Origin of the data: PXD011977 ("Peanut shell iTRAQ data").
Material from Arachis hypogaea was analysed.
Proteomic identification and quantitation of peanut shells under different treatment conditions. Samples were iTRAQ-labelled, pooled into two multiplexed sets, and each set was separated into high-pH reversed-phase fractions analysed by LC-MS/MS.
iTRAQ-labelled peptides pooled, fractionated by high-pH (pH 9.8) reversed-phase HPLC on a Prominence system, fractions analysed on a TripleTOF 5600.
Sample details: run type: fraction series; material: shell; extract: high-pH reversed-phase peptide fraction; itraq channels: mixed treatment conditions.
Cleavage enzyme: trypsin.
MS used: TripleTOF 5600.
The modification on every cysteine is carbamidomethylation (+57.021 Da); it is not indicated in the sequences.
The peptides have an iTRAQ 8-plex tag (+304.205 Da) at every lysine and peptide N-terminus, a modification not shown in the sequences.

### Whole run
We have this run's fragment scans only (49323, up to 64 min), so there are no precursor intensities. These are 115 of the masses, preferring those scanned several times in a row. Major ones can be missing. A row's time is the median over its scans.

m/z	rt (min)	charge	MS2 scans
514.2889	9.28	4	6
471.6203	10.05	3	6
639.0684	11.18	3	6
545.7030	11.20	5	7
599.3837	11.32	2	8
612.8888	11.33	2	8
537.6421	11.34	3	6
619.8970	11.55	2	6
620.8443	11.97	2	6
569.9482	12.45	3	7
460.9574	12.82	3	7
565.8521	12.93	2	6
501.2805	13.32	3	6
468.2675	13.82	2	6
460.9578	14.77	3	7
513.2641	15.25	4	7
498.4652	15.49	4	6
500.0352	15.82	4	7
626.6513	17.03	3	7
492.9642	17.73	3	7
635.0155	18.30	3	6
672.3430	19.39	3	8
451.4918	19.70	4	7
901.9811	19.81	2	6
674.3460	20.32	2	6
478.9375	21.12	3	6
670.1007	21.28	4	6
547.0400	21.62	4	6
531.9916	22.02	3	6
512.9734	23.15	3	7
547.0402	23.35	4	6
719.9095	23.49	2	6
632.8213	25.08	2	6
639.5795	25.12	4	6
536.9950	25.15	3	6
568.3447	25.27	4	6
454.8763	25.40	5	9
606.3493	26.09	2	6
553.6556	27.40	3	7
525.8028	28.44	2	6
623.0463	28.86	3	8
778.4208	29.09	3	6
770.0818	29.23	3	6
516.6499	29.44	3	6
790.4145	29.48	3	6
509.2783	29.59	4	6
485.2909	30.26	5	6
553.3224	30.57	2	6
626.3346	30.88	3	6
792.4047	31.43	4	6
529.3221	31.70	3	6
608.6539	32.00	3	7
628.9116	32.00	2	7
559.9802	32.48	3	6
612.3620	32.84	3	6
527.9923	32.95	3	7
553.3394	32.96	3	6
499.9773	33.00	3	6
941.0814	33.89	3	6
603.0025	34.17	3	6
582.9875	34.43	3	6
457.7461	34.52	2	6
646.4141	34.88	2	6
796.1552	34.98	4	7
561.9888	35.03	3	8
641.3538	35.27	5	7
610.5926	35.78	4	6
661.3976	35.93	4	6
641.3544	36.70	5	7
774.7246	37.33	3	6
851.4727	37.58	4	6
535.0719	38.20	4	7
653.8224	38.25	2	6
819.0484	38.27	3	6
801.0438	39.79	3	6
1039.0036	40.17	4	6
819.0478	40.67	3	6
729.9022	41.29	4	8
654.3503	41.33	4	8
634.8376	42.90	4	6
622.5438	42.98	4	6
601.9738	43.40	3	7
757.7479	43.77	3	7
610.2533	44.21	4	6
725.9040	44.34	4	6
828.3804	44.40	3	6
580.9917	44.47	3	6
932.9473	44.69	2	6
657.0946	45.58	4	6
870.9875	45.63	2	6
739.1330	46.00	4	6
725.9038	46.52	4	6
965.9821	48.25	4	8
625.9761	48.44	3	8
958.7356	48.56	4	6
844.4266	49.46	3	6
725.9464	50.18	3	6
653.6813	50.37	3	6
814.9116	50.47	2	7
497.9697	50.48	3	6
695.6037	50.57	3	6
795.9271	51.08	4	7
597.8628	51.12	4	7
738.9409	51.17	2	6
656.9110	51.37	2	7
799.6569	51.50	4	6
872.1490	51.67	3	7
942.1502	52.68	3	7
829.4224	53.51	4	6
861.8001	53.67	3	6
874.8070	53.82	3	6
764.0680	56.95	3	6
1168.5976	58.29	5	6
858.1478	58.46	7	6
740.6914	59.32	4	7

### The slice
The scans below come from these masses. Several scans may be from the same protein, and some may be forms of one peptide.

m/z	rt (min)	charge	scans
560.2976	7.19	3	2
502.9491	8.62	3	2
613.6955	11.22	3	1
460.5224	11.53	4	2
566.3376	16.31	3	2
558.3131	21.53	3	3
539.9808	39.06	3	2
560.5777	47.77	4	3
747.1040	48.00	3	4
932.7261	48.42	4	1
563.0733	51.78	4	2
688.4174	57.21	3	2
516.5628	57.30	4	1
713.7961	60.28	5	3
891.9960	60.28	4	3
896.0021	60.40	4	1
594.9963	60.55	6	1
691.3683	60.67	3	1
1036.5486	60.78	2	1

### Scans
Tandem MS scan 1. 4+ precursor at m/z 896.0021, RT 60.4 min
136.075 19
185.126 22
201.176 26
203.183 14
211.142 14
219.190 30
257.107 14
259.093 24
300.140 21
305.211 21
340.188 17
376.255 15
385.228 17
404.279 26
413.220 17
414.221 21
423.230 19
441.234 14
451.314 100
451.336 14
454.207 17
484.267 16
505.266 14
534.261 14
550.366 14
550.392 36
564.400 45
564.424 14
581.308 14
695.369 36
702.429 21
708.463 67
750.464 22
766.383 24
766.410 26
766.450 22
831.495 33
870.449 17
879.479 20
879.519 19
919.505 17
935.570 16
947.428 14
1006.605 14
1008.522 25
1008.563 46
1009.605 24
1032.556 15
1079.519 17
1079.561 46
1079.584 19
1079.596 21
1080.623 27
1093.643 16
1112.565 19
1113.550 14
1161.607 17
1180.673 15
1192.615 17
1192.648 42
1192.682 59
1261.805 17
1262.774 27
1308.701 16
Proposed peptides: {"AFGDALEAIPM(+15.99)ALAENSGLQPIETLSAVK": "probable"}
From: T-complex protein 1 subunit epsilon (Ahy_B10g101769, A0A444X0C6)
Matched peaks:
451.314  y1+
550.392  y2+
708.463  y4+
376.255  b1+
695.369  b4+
766.410  b5+
879.479  b6+
1008.522  b7+
1079.561  b8+
1192.648  b9+
340.188  internal PIE
441.234  internal PIET
305.211  whole tag
Apparently also in the isolation window: VANIESGGEFTVSSAEEIIK [z=3] - y2+ 564.400, y5+ 935.570, y6+ 1006.605, b8+ 1032.556, y7+ 1093.643, b9+ 1161.607, y8+ 1180.673

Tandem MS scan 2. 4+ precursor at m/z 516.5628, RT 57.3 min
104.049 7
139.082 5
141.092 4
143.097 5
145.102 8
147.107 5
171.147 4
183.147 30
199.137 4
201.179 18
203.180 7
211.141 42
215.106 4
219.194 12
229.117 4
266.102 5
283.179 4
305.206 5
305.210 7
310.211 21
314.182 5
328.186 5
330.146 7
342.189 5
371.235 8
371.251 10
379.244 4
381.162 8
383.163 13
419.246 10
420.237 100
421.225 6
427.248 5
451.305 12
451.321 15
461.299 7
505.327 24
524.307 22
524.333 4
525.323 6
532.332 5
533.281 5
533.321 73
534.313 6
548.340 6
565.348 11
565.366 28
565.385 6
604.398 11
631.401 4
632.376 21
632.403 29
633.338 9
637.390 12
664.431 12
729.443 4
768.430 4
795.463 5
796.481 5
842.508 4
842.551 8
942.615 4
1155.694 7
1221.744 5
Proposed peptides: {"DLVPIVVDIMVNK": "secure"}
From: Ferredoxin--nitrite reductase, chloroplastic (Ahy_B10g103087, A0A444X377)
Matched peaks:
451.321  y1+
565.366  y2+
283.179  y2++
664.431  y3+
795.463  y4+
420.237  b1+
533.321  b2+
632.403  b3+
729.443  b4+
1155.694  b8+
548.340  y2-NH3+
505.327  a2+
604.398  a3+
229.117  internal DI
310.211  internal LVP
328.186  internal VDI
524.307  internal PIVVD
637.390  internal PIVVDI
305.210  whole tag

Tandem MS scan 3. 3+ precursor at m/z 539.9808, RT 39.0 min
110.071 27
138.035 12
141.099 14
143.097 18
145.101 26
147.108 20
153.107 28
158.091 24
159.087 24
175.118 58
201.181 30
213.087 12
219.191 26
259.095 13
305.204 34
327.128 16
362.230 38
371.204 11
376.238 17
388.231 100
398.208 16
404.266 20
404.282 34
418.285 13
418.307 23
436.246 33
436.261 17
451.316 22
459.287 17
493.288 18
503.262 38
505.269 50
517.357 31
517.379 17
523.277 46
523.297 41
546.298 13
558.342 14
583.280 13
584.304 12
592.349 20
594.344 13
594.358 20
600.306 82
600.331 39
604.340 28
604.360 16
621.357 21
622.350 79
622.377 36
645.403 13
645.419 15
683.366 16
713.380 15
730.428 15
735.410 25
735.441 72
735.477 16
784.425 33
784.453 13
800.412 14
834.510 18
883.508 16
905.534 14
Proposed peptides: {"MSVLVALPDGGVR": "secure"}
From: Calcium-transporting ATPase (Ahy_B06g080286, A0A444YHK9)
Matched peaks:
175.118  y1+
388.231  y4+
503.262  y5+
600.306  y6+
713.380  y7+
784.425  y8+
883.508  y9+
436.246  b1+
523.277  b2+
622.350  b3+
735.441  b4+
834.510  b5+
905.534  b6+
158.091  y1-NH3+
371.204  y4-NH3+
583.280  y6-NH3+
505.269  b2-H2O+
604.340  b3-H2O+
594.358  a3+
213.087  internal PD
327.128  internal PDGG

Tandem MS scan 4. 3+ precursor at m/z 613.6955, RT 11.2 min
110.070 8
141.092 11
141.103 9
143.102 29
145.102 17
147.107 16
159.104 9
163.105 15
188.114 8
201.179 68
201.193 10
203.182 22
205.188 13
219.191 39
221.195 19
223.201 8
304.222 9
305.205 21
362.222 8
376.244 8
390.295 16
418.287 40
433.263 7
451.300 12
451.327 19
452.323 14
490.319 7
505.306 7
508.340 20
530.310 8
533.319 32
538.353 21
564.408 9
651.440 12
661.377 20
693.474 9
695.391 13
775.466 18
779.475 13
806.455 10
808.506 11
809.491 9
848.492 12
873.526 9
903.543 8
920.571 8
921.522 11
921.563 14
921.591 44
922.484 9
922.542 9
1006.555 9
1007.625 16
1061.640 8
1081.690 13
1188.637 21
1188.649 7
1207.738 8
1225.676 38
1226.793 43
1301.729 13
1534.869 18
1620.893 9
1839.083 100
Proposed peptides: {"DRPTVVSELSK": "probable"}
From: RCC1-like domain-containing protein (Ahy_A08g037615, A0A445BRB1)
Matched peaks:
451.327  y1+
538.353  y2+
651.440  y3+
533.319  y7++
873.526  b5+
530.310  b7++
1188.649  b8+
1301.729  b9+
1839.083  parent+

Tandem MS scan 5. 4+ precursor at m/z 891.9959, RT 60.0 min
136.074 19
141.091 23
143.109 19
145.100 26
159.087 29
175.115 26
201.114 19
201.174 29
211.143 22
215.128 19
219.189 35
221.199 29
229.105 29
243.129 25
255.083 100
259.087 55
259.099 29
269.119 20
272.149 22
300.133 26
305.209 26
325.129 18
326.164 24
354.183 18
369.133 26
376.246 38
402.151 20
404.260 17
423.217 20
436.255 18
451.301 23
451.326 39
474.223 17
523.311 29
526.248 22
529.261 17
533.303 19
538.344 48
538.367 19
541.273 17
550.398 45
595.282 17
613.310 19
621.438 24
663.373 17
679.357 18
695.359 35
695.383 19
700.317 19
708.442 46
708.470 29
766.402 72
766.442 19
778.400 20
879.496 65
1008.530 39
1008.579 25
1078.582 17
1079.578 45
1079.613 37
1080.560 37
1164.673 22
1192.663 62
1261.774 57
Compared with scan 1, the neutral mass is about 16.02 Da lighter. The peaks in common include scan 1's b1+, b4+, b5+, b6+, b7+, b8+ and b9+.
Proposed peptides: {"AFGDALEAIPMALAENSGLQPIETLSAVK": "probable"}
From: T-complex protein 1 subunit epsilon (Ahy_B10g101769, A0A444X0C6)
Matched peaks:
451.326  y1+
708.442  y4+
1261.774  y9+
376.246  b1+
523.311  b2+
695.359  b4+
766.402  b5+
879.496  b6+
1008.530  b7+
1079.578  b8+
1192.663  b9+

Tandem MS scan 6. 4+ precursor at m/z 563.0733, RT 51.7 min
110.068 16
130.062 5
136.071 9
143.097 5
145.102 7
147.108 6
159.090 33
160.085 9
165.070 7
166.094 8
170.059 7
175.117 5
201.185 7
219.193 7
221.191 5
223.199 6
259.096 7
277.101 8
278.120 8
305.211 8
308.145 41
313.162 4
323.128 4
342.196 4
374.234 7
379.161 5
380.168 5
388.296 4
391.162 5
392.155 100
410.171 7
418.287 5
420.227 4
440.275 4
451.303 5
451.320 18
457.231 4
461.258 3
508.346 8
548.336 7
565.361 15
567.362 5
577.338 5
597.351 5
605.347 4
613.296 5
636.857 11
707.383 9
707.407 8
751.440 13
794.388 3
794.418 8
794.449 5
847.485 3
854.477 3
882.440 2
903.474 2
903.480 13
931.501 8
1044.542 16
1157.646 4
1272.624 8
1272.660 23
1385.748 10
Proposed peptides: {"SSLDSHLLDLLWNK": "secure"}
From: MPN domain-containing protein (Ahy_B08g089640, A0A444XYF5)
Matched peaks:
451.320  y1+
565.361  y2+
751.440  y3+
707.383  b4+
794.418  b5+
1044.542  b7+
1157.646  b8+
1272.660  b9+
1385.748  b10+
548.336  y2-NH3+
847.485  y4-NH3+
461.258  b2-H2O+
457.231  b6-H2O++
159.090  imm(W)
305.211  whole tag

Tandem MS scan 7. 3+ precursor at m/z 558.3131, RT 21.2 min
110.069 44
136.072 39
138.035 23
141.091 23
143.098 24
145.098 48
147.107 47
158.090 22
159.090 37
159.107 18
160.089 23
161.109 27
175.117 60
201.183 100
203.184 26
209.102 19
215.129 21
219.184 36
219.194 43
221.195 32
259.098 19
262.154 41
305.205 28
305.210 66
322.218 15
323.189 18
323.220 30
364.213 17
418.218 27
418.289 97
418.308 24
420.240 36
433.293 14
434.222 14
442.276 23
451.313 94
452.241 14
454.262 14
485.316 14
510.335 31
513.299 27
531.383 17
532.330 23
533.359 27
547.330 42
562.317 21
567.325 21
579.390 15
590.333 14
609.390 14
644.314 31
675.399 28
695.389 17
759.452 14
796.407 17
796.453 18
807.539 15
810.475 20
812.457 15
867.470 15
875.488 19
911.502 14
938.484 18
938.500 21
Proposed peptides: {"LEQAETQLAHAR with an M+2 precursor": "secure"}
From: MPN domain-containing protein (Ahy_B08g089640, A0A444XYF5)
Matched peaks:
175.117  y1+
567.325  y5+
695.389  y6+
796.453  y7+
418.289  b1+
547.330  b2+
675.399  b3+
875.488  b5+
158.090  y1-NH3+
110.069  imm(H)
305.210  whole tag

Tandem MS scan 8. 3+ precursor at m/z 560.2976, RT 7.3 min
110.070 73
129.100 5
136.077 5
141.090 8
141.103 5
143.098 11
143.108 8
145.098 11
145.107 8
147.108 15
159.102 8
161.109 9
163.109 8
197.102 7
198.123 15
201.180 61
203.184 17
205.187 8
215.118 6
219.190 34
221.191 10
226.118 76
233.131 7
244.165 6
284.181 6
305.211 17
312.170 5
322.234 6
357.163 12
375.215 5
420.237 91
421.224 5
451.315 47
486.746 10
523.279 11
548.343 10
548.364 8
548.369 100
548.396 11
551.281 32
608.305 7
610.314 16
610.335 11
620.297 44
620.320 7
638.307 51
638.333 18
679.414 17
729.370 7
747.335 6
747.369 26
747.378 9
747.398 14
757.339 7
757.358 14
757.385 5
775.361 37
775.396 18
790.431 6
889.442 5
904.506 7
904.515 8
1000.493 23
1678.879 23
Proposed peptides: {"DMSHPQMPK": "secure"}
From: T-complex protein 1 subunit epsilon (Ahy_B10g101769, A0A444X0C6)
Matched peaks:
451.315  y1+
548.369  y2+
679.414  y3+
904.515  y5+
420.237  b1+
551.281  b2+
638.307  b3+
775.361  b4+
1000.493  b6+
790.431  y4-NH3+
620.297  b3-H2O+
757.358  b4-H2O+
523.279  a2+
610.314  a3+
747.369  a4+
1678.879  parent+
198.123  internal PQ-CO
226.118  internal PQ
110.070  imm(H)
305.211  whole tag

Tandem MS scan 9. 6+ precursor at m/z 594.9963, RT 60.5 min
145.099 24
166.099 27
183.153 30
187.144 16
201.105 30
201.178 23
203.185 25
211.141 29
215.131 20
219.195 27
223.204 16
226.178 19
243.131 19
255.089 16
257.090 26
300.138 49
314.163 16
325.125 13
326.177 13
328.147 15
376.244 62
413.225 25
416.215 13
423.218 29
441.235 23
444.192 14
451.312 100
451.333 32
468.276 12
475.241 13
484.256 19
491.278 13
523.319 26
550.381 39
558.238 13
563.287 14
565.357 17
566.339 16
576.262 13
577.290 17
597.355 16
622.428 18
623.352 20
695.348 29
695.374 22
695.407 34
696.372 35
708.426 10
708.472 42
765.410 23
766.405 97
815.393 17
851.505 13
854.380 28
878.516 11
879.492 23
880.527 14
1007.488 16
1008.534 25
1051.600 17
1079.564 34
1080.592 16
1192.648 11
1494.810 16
The same neutral mass as scan 5, at another charge. Shared peaks include scan 5's b1+, b2+, b4+, b5+, b6+, b7+, b8+ and b9+.
Proposed peptides: {"AFGDALEAIPMALAENSGLQPIETLSAVK": "probable"}
From: T-complex protein 1 subunit epsilon (Ahy_B10g101769, A0A444X0C6)
Matched peaks:
451.312  y1+
550.381  y2+
695.407  y10++
376.244  b1+
523.319  b2+
695.374  b4+
766.405  b5+
879.492  b6+
1008.534  b7+
1079.564  b8+
1192.648  b9+
300.138  internal PMA
441.235  internal PIET
484.256  internal PMALA

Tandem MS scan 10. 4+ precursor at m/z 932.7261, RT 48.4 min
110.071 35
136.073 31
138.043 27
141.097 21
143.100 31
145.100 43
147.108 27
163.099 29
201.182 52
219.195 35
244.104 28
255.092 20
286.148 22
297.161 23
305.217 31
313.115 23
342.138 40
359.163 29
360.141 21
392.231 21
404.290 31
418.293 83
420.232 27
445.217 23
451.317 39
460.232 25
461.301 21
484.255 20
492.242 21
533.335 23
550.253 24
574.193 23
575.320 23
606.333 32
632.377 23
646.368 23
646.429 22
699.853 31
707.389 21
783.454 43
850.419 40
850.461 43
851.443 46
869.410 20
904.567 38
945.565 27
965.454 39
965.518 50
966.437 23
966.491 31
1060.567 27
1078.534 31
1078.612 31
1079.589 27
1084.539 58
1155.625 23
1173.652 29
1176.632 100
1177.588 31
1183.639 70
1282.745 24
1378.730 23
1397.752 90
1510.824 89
Proposed peptides: {"IIDHN(+0.98)GEVVDLPEDQADNVTAVIN(+0.98)GFASEALR": "favoured", "IIDHNGEVVDLPEDQADNVTAVIN(+0.98)GFASEALR with an M+1 precursor": "outside chance"}
From: Calcium-transporting ATPase (Ahy_B06g080286, A0A444YHK9), if the peptide is right
Matched peaks (top candidate):
850.419  y8+
965.454  y9+
1078.534  y10+
1177.588  y11+
418.293  b1+
783.454  b4+
392.231  b4++
1084.539  b7+
110.071  imm(H)

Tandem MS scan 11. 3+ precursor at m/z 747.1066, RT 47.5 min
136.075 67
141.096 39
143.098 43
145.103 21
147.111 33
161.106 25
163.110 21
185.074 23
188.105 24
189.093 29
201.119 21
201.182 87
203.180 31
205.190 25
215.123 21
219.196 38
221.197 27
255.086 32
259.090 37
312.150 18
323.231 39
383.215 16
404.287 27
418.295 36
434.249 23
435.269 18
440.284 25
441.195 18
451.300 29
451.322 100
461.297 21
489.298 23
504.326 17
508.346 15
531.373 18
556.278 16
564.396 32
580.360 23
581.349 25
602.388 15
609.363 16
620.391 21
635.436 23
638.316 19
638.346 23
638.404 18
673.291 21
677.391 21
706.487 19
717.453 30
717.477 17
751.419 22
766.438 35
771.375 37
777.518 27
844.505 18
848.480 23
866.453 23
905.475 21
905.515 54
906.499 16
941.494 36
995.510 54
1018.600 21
Proposed peptides: {"EGLLMGISSGAAAAAAIK": "secure"}
From: Cysteine synthase (Ahy_B09g096744, A0A444XM16)
Matched peaks:
451.322  y1+
564.396  y2+
635.436  y3+
706.487  y4+
777.518  y5+
434.249  b1+
717.453  b4+
848.480  b5+
905.515  b6+
1018.600  b7+

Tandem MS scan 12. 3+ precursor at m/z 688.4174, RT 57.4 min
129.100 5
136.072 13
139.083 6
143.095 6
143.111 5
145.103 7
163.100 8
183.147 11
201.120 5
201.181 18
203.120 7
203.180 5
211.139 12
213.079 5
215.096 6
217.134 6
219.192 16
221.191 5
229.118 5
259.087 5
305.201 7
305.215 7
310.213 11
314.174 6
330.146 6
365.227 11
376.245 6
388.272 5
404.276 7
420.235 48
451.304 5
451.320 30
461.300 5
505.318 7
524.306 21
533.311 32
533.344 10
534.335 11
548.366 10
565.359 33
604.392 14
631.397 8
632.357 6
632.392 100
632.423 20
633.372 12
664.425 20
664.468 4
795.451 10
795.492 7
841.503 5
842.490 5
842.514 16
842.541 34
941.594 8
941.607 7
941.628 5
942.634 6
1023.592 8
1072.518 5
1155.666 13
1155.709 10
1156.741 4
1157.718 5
The same neutral mass as scan 2, at another charge and at about the same time. Recurring here: that scan's b1+, b3+, b8+, y1+, y2+ and y3+.
Proposed peptides: {"DLVPIVVDIMVNK": "secure"}
From: Ferredoxin--nitrite reductase, chloroplastic (Ahy_B10g103087, A0A444X377)
Matched peaks:
451.320  y1+
565.359  y2+
664.425  y3+
1023.592  y6+
420.235  b1+
632.392  b3+
842.541  b5+
941.594  b6+
1155.709  b8+
604.392  a3+
310.213  internal LVP
524.306  internal PIVVD
305.215  whole tag

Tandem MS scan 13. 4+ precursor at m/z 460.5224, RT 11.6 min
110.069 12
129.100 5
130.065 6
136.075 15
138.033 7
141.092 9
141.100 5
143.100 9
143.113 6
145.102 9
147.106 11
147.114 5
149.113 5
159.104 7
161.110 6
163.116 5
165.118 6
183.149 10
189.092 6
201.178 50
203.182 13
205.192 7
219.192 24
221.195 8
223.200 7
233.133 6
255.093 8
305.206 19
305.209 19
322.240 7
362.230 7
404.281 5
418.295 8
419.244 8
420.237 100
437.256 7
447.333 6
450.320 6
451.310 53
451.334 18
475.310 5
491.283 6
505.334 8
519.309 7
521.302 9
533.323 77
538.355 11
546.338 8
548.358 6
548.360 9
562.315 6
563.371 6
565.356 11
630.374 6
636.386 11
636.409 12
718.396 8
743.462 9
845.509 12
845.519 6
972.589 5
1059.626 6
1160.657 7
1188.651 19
The same neutral mass as scan 4, at another charge and at about the same time. The peaks in common include scan 4's b8+, y2+ and y7++.
Proposed peptides: {"DRPTVVSELSK": "secure"}
From: RCC1-like domain-containing protein (Ahy_A08g037615, A0A445BRB1)
Matched peaks:
451.310  y1+
538.355  y2+
533.323  y7++
420.237  b1+
437.256  b5++
972.589  b6+
1059.626  b7+
1188.651  b8+
521.302  b7-H2O++
1160.657  a8+

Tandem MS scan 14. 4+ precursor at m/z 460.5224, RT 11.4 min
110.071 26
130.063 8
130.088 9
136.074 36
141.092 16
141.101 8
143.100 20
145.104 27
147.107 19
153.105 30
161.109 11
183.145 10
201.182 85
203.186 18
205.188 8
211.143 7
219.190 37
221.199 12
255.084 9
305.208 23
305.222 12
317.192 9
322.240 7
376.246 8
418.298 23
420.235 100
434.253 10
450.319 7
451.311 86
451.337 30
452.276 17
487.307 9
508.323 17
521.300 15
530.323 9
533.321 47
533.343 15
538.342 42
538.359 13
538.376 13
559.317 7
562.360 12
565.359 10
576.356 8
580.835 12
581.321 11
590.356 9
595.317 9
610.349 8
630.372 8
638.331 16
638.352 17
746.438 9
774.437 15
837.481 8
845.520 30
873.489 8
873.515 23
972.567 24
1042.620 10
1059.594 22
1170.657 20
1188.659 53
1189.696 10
The same precursor as scan 13 and at about the same time. The peaks in common include scan 13's b1+, b6+, b8+, y1+, y2+ and y7++.
Proposed peptides: {"DRPTVVSELSK": "secure"}
From: RCC1-like domain-containing protein (Ahy_A08g037615, A0A445BRB1)
Matched peaks:
451.311  y1+
538.342  y2+
434.253  y5++
533.321  y7++
420.235  b1+
774.437  b4+
873.515  b5+
972.567  b6+
1059.594  b7+
1188.659  b8+
559.317  b2-NH3+
521.300  b7-H2O++
1170.657  b8-H2O+
746.438  a4+
305.208  whole tag

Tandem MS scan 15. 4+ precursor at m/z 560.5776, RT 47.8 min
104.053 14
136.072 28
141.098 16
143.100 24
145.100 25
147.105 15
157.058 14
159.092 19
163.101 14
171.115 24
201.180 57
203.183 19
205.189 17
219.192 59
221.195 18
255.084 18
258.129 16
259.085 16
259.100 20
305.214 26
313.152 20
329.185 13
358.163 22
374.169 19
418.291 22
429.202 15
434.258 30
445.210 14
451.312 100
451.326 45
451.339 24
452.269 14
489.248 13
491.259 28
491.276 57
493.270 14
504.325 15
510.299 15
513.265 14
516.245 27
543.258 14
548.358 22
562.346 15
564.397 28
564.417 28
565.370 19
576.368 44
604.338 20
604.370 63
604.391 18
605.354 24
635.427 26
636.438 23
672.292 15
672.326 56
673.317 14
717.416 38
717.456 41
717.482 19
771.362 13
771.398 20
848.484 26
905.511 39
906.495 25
The same neutral mass as scan 11, in a different charge state and at about the same time. Recurring here: scan 11's b1+, b4+, b5+, b6+, y1+, y2+ and y3+.
Proposed peptides: {"EGLLMGISSGAAAAAAIK": "secure"}
From: Cysteine synthase (Ahy_B09g096744, A0A444XM16)
Matched peaks:
451.312  y1+
564.397  y2+
635.427  y3+
452.269  y17++++
434.258  b1+
491.276  b2+
604.370  b3+
717.456  b4+
848.484  b5+
905.511  b6+
576.368  a3+
104.053  imm(M)
305.214  whole tag

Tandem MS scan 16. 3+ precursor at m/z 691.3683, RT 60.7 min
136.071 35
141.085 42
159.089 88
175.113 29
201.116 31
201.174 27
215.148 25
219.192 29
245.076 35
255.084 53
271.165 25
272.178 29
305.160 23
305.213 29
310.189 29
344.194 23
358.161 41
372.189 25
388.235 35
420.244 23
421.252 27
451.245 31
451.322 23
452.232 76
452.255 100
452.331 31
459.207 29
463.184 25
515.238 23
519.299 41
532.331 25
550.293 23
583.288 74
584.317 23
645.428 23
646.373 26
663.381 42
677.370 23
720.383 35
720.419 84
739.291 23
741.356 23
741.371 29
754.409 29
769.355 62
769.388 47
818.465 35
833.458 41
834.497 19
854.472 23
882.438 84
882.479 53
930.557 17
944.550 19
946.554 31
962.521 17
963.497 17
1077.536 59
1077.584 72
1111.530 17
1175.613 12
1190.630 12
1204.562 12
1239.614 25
Proposed peptides: {"MM(+15.99)WLIDELGIEVFR": "uncertain", "M(+15.99)MWLIDELGIEVFR": "uncertain"}
From: Ferredoxin--nitrite reductase, chloroplastic (Ahy_B10g103087, A0A444X377)
Matched peaks (top candidate):
421.252  y3+
550.293  y4+
663.381  y5+
720.383  y6+
962.521  y8+
1077.536  y9+
1190.630  y10+
583.288  b2+
769.355  b3+
882.438  b4+
1239.614  b7+
305.160  y2-NH3+
741.371  a3+
159.089  imm(W)

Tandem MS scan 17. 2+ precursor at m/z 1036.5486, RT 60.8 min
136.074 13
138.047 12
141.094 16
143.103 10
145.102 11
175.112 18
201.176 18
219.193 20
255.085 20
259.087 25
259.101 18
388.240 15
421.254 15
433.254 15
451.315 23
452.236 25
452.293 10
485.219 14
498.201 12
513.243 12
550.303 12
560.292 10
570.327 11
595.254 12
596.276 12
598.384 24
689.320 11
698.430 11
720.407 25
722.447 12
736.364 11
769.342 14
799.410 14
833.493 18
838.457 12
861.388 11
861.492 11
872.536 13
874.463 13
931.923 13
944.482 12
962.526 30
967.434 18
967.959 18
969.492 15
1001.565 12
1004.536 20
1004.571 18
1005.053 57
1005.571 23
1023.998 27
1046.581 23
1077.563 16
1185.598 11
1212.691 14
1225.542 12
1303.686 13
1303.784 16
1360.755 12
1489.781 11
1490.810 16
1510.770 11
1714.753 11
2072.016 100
Proposed peptides: {"M(+15.99)MWLIDELGIEVFR": "favoured", "MM(+15.99)WLIDELGIEVFR": "outside chance"}
From: Ferredoxin--nitrite reductase, chloroplastic (Ahy_B10g103087, A0A444X377)
Matched peaks (top candidate):
421.254  y3+
550.303  y4+
720.407  y6+
833.493  y7+
962.526  y8+
1077.563  y9+
1489.781  y12+

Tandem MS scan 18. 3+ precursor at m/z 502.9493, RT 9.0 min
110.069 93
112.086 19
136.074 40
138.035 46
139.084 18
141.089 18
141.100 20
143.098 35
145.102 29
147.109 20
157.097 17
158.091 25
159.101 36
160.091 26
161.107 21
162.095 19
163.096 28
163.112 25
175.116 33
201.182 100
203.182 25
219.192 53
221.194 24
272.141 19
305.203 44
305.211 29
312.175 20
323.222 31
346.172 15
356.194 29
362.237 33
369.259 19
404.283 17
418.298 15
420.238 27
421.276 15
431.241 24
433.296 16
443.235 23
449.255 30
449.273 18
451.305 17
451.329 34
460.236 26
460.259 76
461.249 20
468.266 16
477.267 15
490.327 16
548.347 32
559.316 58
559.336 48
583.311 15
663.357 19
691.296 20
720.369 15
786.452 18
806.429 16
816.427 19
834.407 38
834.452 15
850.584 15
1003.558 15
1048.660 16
Proposed peptides: {"GSVDGNLVSPTR with an M+1 precursor": "secure"}
From: RCC1-like domain-containing protein (Ahy_A08g037615, A0A445BRB1)
Matched peaks:
175.116  y1+
460.259  y4+
559.316  y5+
786.452  y7+
362.237  b1+
449.273  b2+
663.357  b4+
720.369  b5+
158.091  y1-NH3+
356.194  y3-NH3+
816.427  b6-H2O+
421.276  a2+
112.086  imm(R-NH3)
305.211  whole tag

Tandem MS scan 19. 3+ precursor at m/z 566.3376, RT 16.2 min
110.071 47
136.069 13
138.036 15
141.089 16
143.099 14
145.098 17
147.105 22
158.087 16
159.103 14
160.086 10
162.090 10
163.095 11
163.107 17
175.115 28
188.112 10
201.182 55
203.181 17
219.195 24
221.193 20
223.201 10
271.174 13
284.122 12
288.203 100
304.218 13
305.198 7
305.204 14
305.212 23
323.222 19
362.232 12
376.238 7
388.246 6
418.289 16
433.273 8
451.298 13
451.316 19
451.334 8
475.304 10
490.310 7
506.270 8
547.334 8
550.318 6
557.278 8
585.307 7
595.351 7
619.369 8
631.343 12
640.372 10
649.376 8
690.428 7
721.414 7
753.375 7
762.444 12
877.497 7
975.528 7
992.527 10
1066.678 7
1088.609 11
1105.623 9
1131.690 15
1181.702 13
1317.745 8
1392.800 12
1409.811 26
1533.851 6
Proposed peptides: {"LTKDDIDIR": "probable"}
From: Ferredoxin--nitrite reductase, chloroplastic (Ahy_B10g103087, A0A444X377)
Matched peaks:
288.203  y2+
631.343  y5+
640.372  y8++
1066.678  b4+
1181.702  b5+
1409.811  b7+
271.174  y2-NH3+
1392.800  b7-NH3+
305.212  whole tag

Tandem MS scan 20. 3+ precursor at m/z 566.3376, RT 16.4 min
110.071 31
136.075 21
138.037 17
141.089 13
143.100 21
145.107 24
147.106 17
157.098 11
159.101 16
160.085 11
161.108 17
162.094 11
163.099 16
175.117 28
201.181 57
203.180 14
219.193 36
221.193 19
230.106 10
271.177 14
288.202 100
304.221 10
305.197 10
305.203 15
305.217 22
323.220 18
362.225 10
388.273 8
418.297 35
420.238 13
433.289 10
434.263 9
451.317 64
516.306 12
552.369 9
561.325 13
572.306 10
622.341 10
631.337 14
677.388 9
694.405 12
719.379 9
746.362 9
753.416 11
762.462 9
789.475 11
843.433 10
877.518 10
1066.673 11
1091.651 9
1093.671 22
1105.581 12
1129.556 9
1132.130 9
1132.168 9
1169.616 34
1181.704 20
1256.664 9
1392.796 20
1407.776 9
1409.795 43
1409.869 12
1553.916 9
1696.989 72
The same precursor as scan 19 and at about the same time. The peaks in common include that scan's b4+, b5+, b7+, y2+ and y5+.
Proposed peptides: {"LTKDDIDIR": "secure"}
From: Ferredoxin--nitrite reductase, chloroplastic (Ahy_B10g103087, A0A444X377)
Matched peaks:
175.117  y1+
288.202  y2+
516.306  y4+
631.337  y5+
746.362  y6+
418.297  b1+
1066.673  b4+
1181.704  b5+
1409.795  b7+
271.177  y2-NH3+
1392.796  b7-NH3+
1696.989  parent+

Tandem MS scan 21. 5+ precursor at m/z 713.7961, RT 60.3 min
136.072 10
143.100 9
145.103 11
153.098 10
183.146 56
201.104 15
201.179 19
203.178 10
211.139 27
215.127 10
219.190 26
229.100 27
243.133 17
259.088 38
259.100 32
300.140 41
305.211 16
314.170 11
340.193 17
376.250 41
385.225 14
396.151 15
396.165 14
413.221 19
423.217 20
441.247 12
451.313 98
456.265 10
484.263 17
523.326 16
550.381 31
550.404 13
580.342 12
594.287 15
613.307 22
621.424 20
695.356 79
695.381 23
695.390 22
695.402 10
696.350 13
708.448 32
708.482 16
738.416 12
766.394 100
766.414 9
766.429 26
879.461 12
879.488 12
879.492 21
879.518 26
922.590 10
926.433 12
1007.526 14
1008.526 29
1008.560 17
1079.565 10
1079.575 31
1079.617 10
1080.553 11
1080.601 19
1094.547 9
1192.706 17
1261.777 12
Same neutral mass as scan 9, in a different charge state and at about the same time. Shared peaks include that scan's b1+, b2+, b5+, b6+, b7+, b8+, y1+ and y2+.
Proposed peptides: {"AFGDALEAIPMALAENSGLQPIETLSAVK": "secure"}
From: T-complex protein 1 subunit epsilon (Ahy_B10g101769, A0A444X0C6)
Matched peaks:
451.313  y1+
550.381  y2+
621.424  y3+
708.448  y4+
922.590  y6+
1261.777  y9+
376.250  b1+
523.326  b2+
580.342  b3+
695.356  b4+
766.394  b5+
879.488  b6+
1008.526  b7+
1079.565  b8+
300.140  internal PMA
314.170  internal ALE
413.221  internal AIPM
305.211  whole tag

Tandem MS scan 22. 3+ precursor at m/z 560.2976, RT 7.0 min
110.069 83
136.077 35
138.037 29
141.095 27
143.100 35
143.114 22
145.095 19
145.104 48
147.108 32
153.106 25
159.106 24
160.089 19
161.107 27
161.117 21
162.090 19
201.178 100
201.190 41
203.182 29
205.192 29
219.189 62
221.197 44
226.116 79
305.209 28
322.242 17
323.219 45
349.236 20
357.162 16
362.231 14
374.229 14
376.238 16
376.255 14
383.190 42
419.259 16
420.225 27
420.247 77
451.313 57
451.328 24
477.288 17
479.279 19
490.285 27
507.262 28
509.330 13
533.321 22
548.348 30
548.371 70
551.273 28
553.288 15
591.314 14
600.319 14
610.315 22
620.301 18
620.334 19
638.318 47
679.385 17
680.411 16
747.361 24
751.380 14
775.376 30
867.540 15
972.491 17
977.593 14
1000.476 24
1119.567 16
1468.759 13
Same precursor as scan 8 and at about the same time. Shared peaks include that scan's b1+, b2+, b3+, b4+, b6+, y1+ and y2+.
Proposed peptides: {"DMSHPQMPK": "secure"}
From: T-complex protein 1 subunit epsilon (Ahy_B10g101769, A0A444X0C6)
Matched peaks:
451.313  y1+
548.371  y2+
420.247  b1+
551.273  b2+
638.318  b3+
775.376  b4+
1000.476  b6+
620.301  b3-H2O+
610.315  a3+
972.491  a6+
357.162  internal PQM
110.069  imm(H)

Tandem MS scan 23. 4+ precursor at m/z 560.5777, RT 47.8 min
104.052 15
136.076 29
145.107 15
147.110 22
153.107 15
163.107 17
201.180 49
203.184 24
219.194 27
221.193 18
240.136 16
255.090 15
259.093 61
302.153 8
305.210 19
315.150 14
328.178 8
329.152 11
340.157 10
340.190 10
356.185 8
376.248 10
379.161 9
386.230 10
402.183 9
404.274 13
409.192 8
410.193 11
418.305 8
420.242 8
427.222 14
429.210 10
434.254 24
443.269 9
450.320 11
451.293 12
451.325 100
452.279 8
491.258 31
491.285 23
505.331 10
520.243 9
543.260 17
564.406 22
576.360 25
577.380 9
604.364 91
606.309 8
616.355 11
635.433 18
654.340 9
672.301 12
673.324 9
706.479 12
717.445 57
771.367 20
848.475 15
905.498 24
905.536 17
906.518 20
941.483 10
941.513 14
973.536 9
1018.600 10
The same precursor as scan 15 and at about the same time. The peaks in common include that scan's b1+, b2+, b3+, b4+, b5+, b6+, y2+ and y3+.
Proposed peptides: {"EGLLMGISSGAAAAAAIK": "secure"}
From: Cysteine synthase (Ahy_B09g096744, A0A444XM16)
Matched peaks:
451.325  y1+
564.406  y2+
635.433  y3+
706.479  y4+
434.254  b1+
491.285  b2+
604.364  b3+
717.445  b4+
848.475  b5+
905.498  b6+
1018.600  b7+
576.360  a3+
302.153  internal LMG
104.052  imm(M)

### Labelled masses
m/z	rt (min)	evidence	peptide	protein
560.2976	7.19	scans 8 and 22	DMSHPQMPK	T-complex protein 1 subunit epsilon (A0A444X0C6)
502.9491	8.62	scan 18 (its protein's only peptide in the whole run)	GSVDGNLVSPTR with an M+1 precursor	RCC1-like domain-containing protein (A0A445BRB1) (rests on one peptide)
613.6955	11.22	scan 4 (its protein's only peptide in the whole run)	DRPTVVSELSK	RCC1-like domain-containing protein (A0A445BRB1) (rests on one peptide)
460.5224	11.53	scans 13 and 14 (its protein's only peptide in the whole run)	DRPTVVSELSK	RCC1-like domain-containing protein (A0A445BRB1) (rests on one peptide)
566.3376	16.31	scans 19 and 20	LTKDDIDIR	Ferredoxin--nitrite reductase, chloroplastic (A0A444X377)
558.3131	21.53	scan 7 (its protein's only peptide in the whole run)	LEQAETQLAHAR with an M+2 precursor	MPN domain-containing protein (A0A444XYF5) (rests on one peptide)
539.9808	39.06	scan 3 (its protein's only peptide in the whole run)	MSVLVALPDGGVR	Calcium-transporting ATPase (A0A444YHK9) (rests on one peptide)
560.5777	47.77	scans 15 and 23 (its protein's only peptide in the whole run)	EGLLMGISSGAAAAAAIK	Cysteine synthase (A0A444XM16) (rests on one peptide)
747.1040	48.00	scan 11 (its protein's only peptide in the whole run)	EGLLMGISSGAAAAAAIK	Cysteine synthase (A0A444XM16) (rests on one peptide)
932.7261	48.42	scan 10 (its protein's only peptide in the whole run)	IIDHN(+0.98)GEVVDLPEDQADNVTAVIN(+0.98)GFASEALR (uncertain)	Calcium-transporting ATPase (A0A444YHK9), if the peptide is right (rests on one peptide)
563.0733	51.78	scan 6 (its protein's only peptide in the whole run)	SSLDSHLLDLLWNK	MPN domain-containing protein (A0A444XYF5) (rests on one peptide)
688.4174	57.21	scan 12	DLVPIVVDIMVNK	Ferredoxin--nitrite reductase, chloroplastic (A0A444X377)
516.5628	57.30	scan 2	DLVPIVVDIMVNK	Ferredoxin--nitrite reductase, chloroplastic (A0A444X377)
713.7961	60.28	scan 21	AFGDALEAIPMALAENSGLQPIETLSAVK	T-complex protein 1 subunit epsilon (A0A444X0C6)
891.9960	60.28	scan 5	AFGDALEAIPMALAENSGLQPIETLSAVK	T-complex protein 1 subunit epsilon (A0A444X0C6)
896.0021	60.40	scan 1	AFGDALEAIPM(+15.99)ALAENSGLQPIETLSAVK	T-complex protein 1 subunit epsilon (A0A444X0C6)
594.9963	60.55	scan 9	AFGDALEAIPMALAENSGLQPIETLSAVK	T-complex protein 1 subunit epsilon (A0A444X0C6)
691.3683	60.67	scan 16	MM(+15.99)WLIDELGIEVFR (site uncertain)	Ferredoxin--nitrite reductase, chloroplastic (A0A444X377)
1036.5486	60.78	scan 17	M(+15.99)MWLIDELGIEVFR (site uncertain)	Ferredoxin--nitrite reductase, chloroplastic (A0A444X377)

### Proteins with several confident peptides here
- Scans 1, 5, 8, 9, 21 and 22: 2 peptides of T-complex protein 1 subunit epsilon (Ahy_B10g101769, A0A444X0C6). These scans cover residues 229-237 and 502-530 of its 591 residues.
- Scans 2, 12, 16, 17, 19 and 20: 3 peptides of Ferredoxin--nitrite reductase, chloroplastic (Ahy_B10g103087, A0A444X377). These scans cover residues 112-120, 341-354 and 569-581 of its 594 residues.
- Scans 4, 13, 14 and 18: 2 peptides of RCC1-like domain-containing protein (Ahy_A08g037615, A0A445BRB1). These scans cover residues 39-50 and 100-110 of its 573 residues.
- Scans 6 and 7: 2 peptides of MPN domain-containing protein (Ahy_B08g089640, A0A444XYF5). These scans cover residues 244-257 and 286-297 of its 373 residues.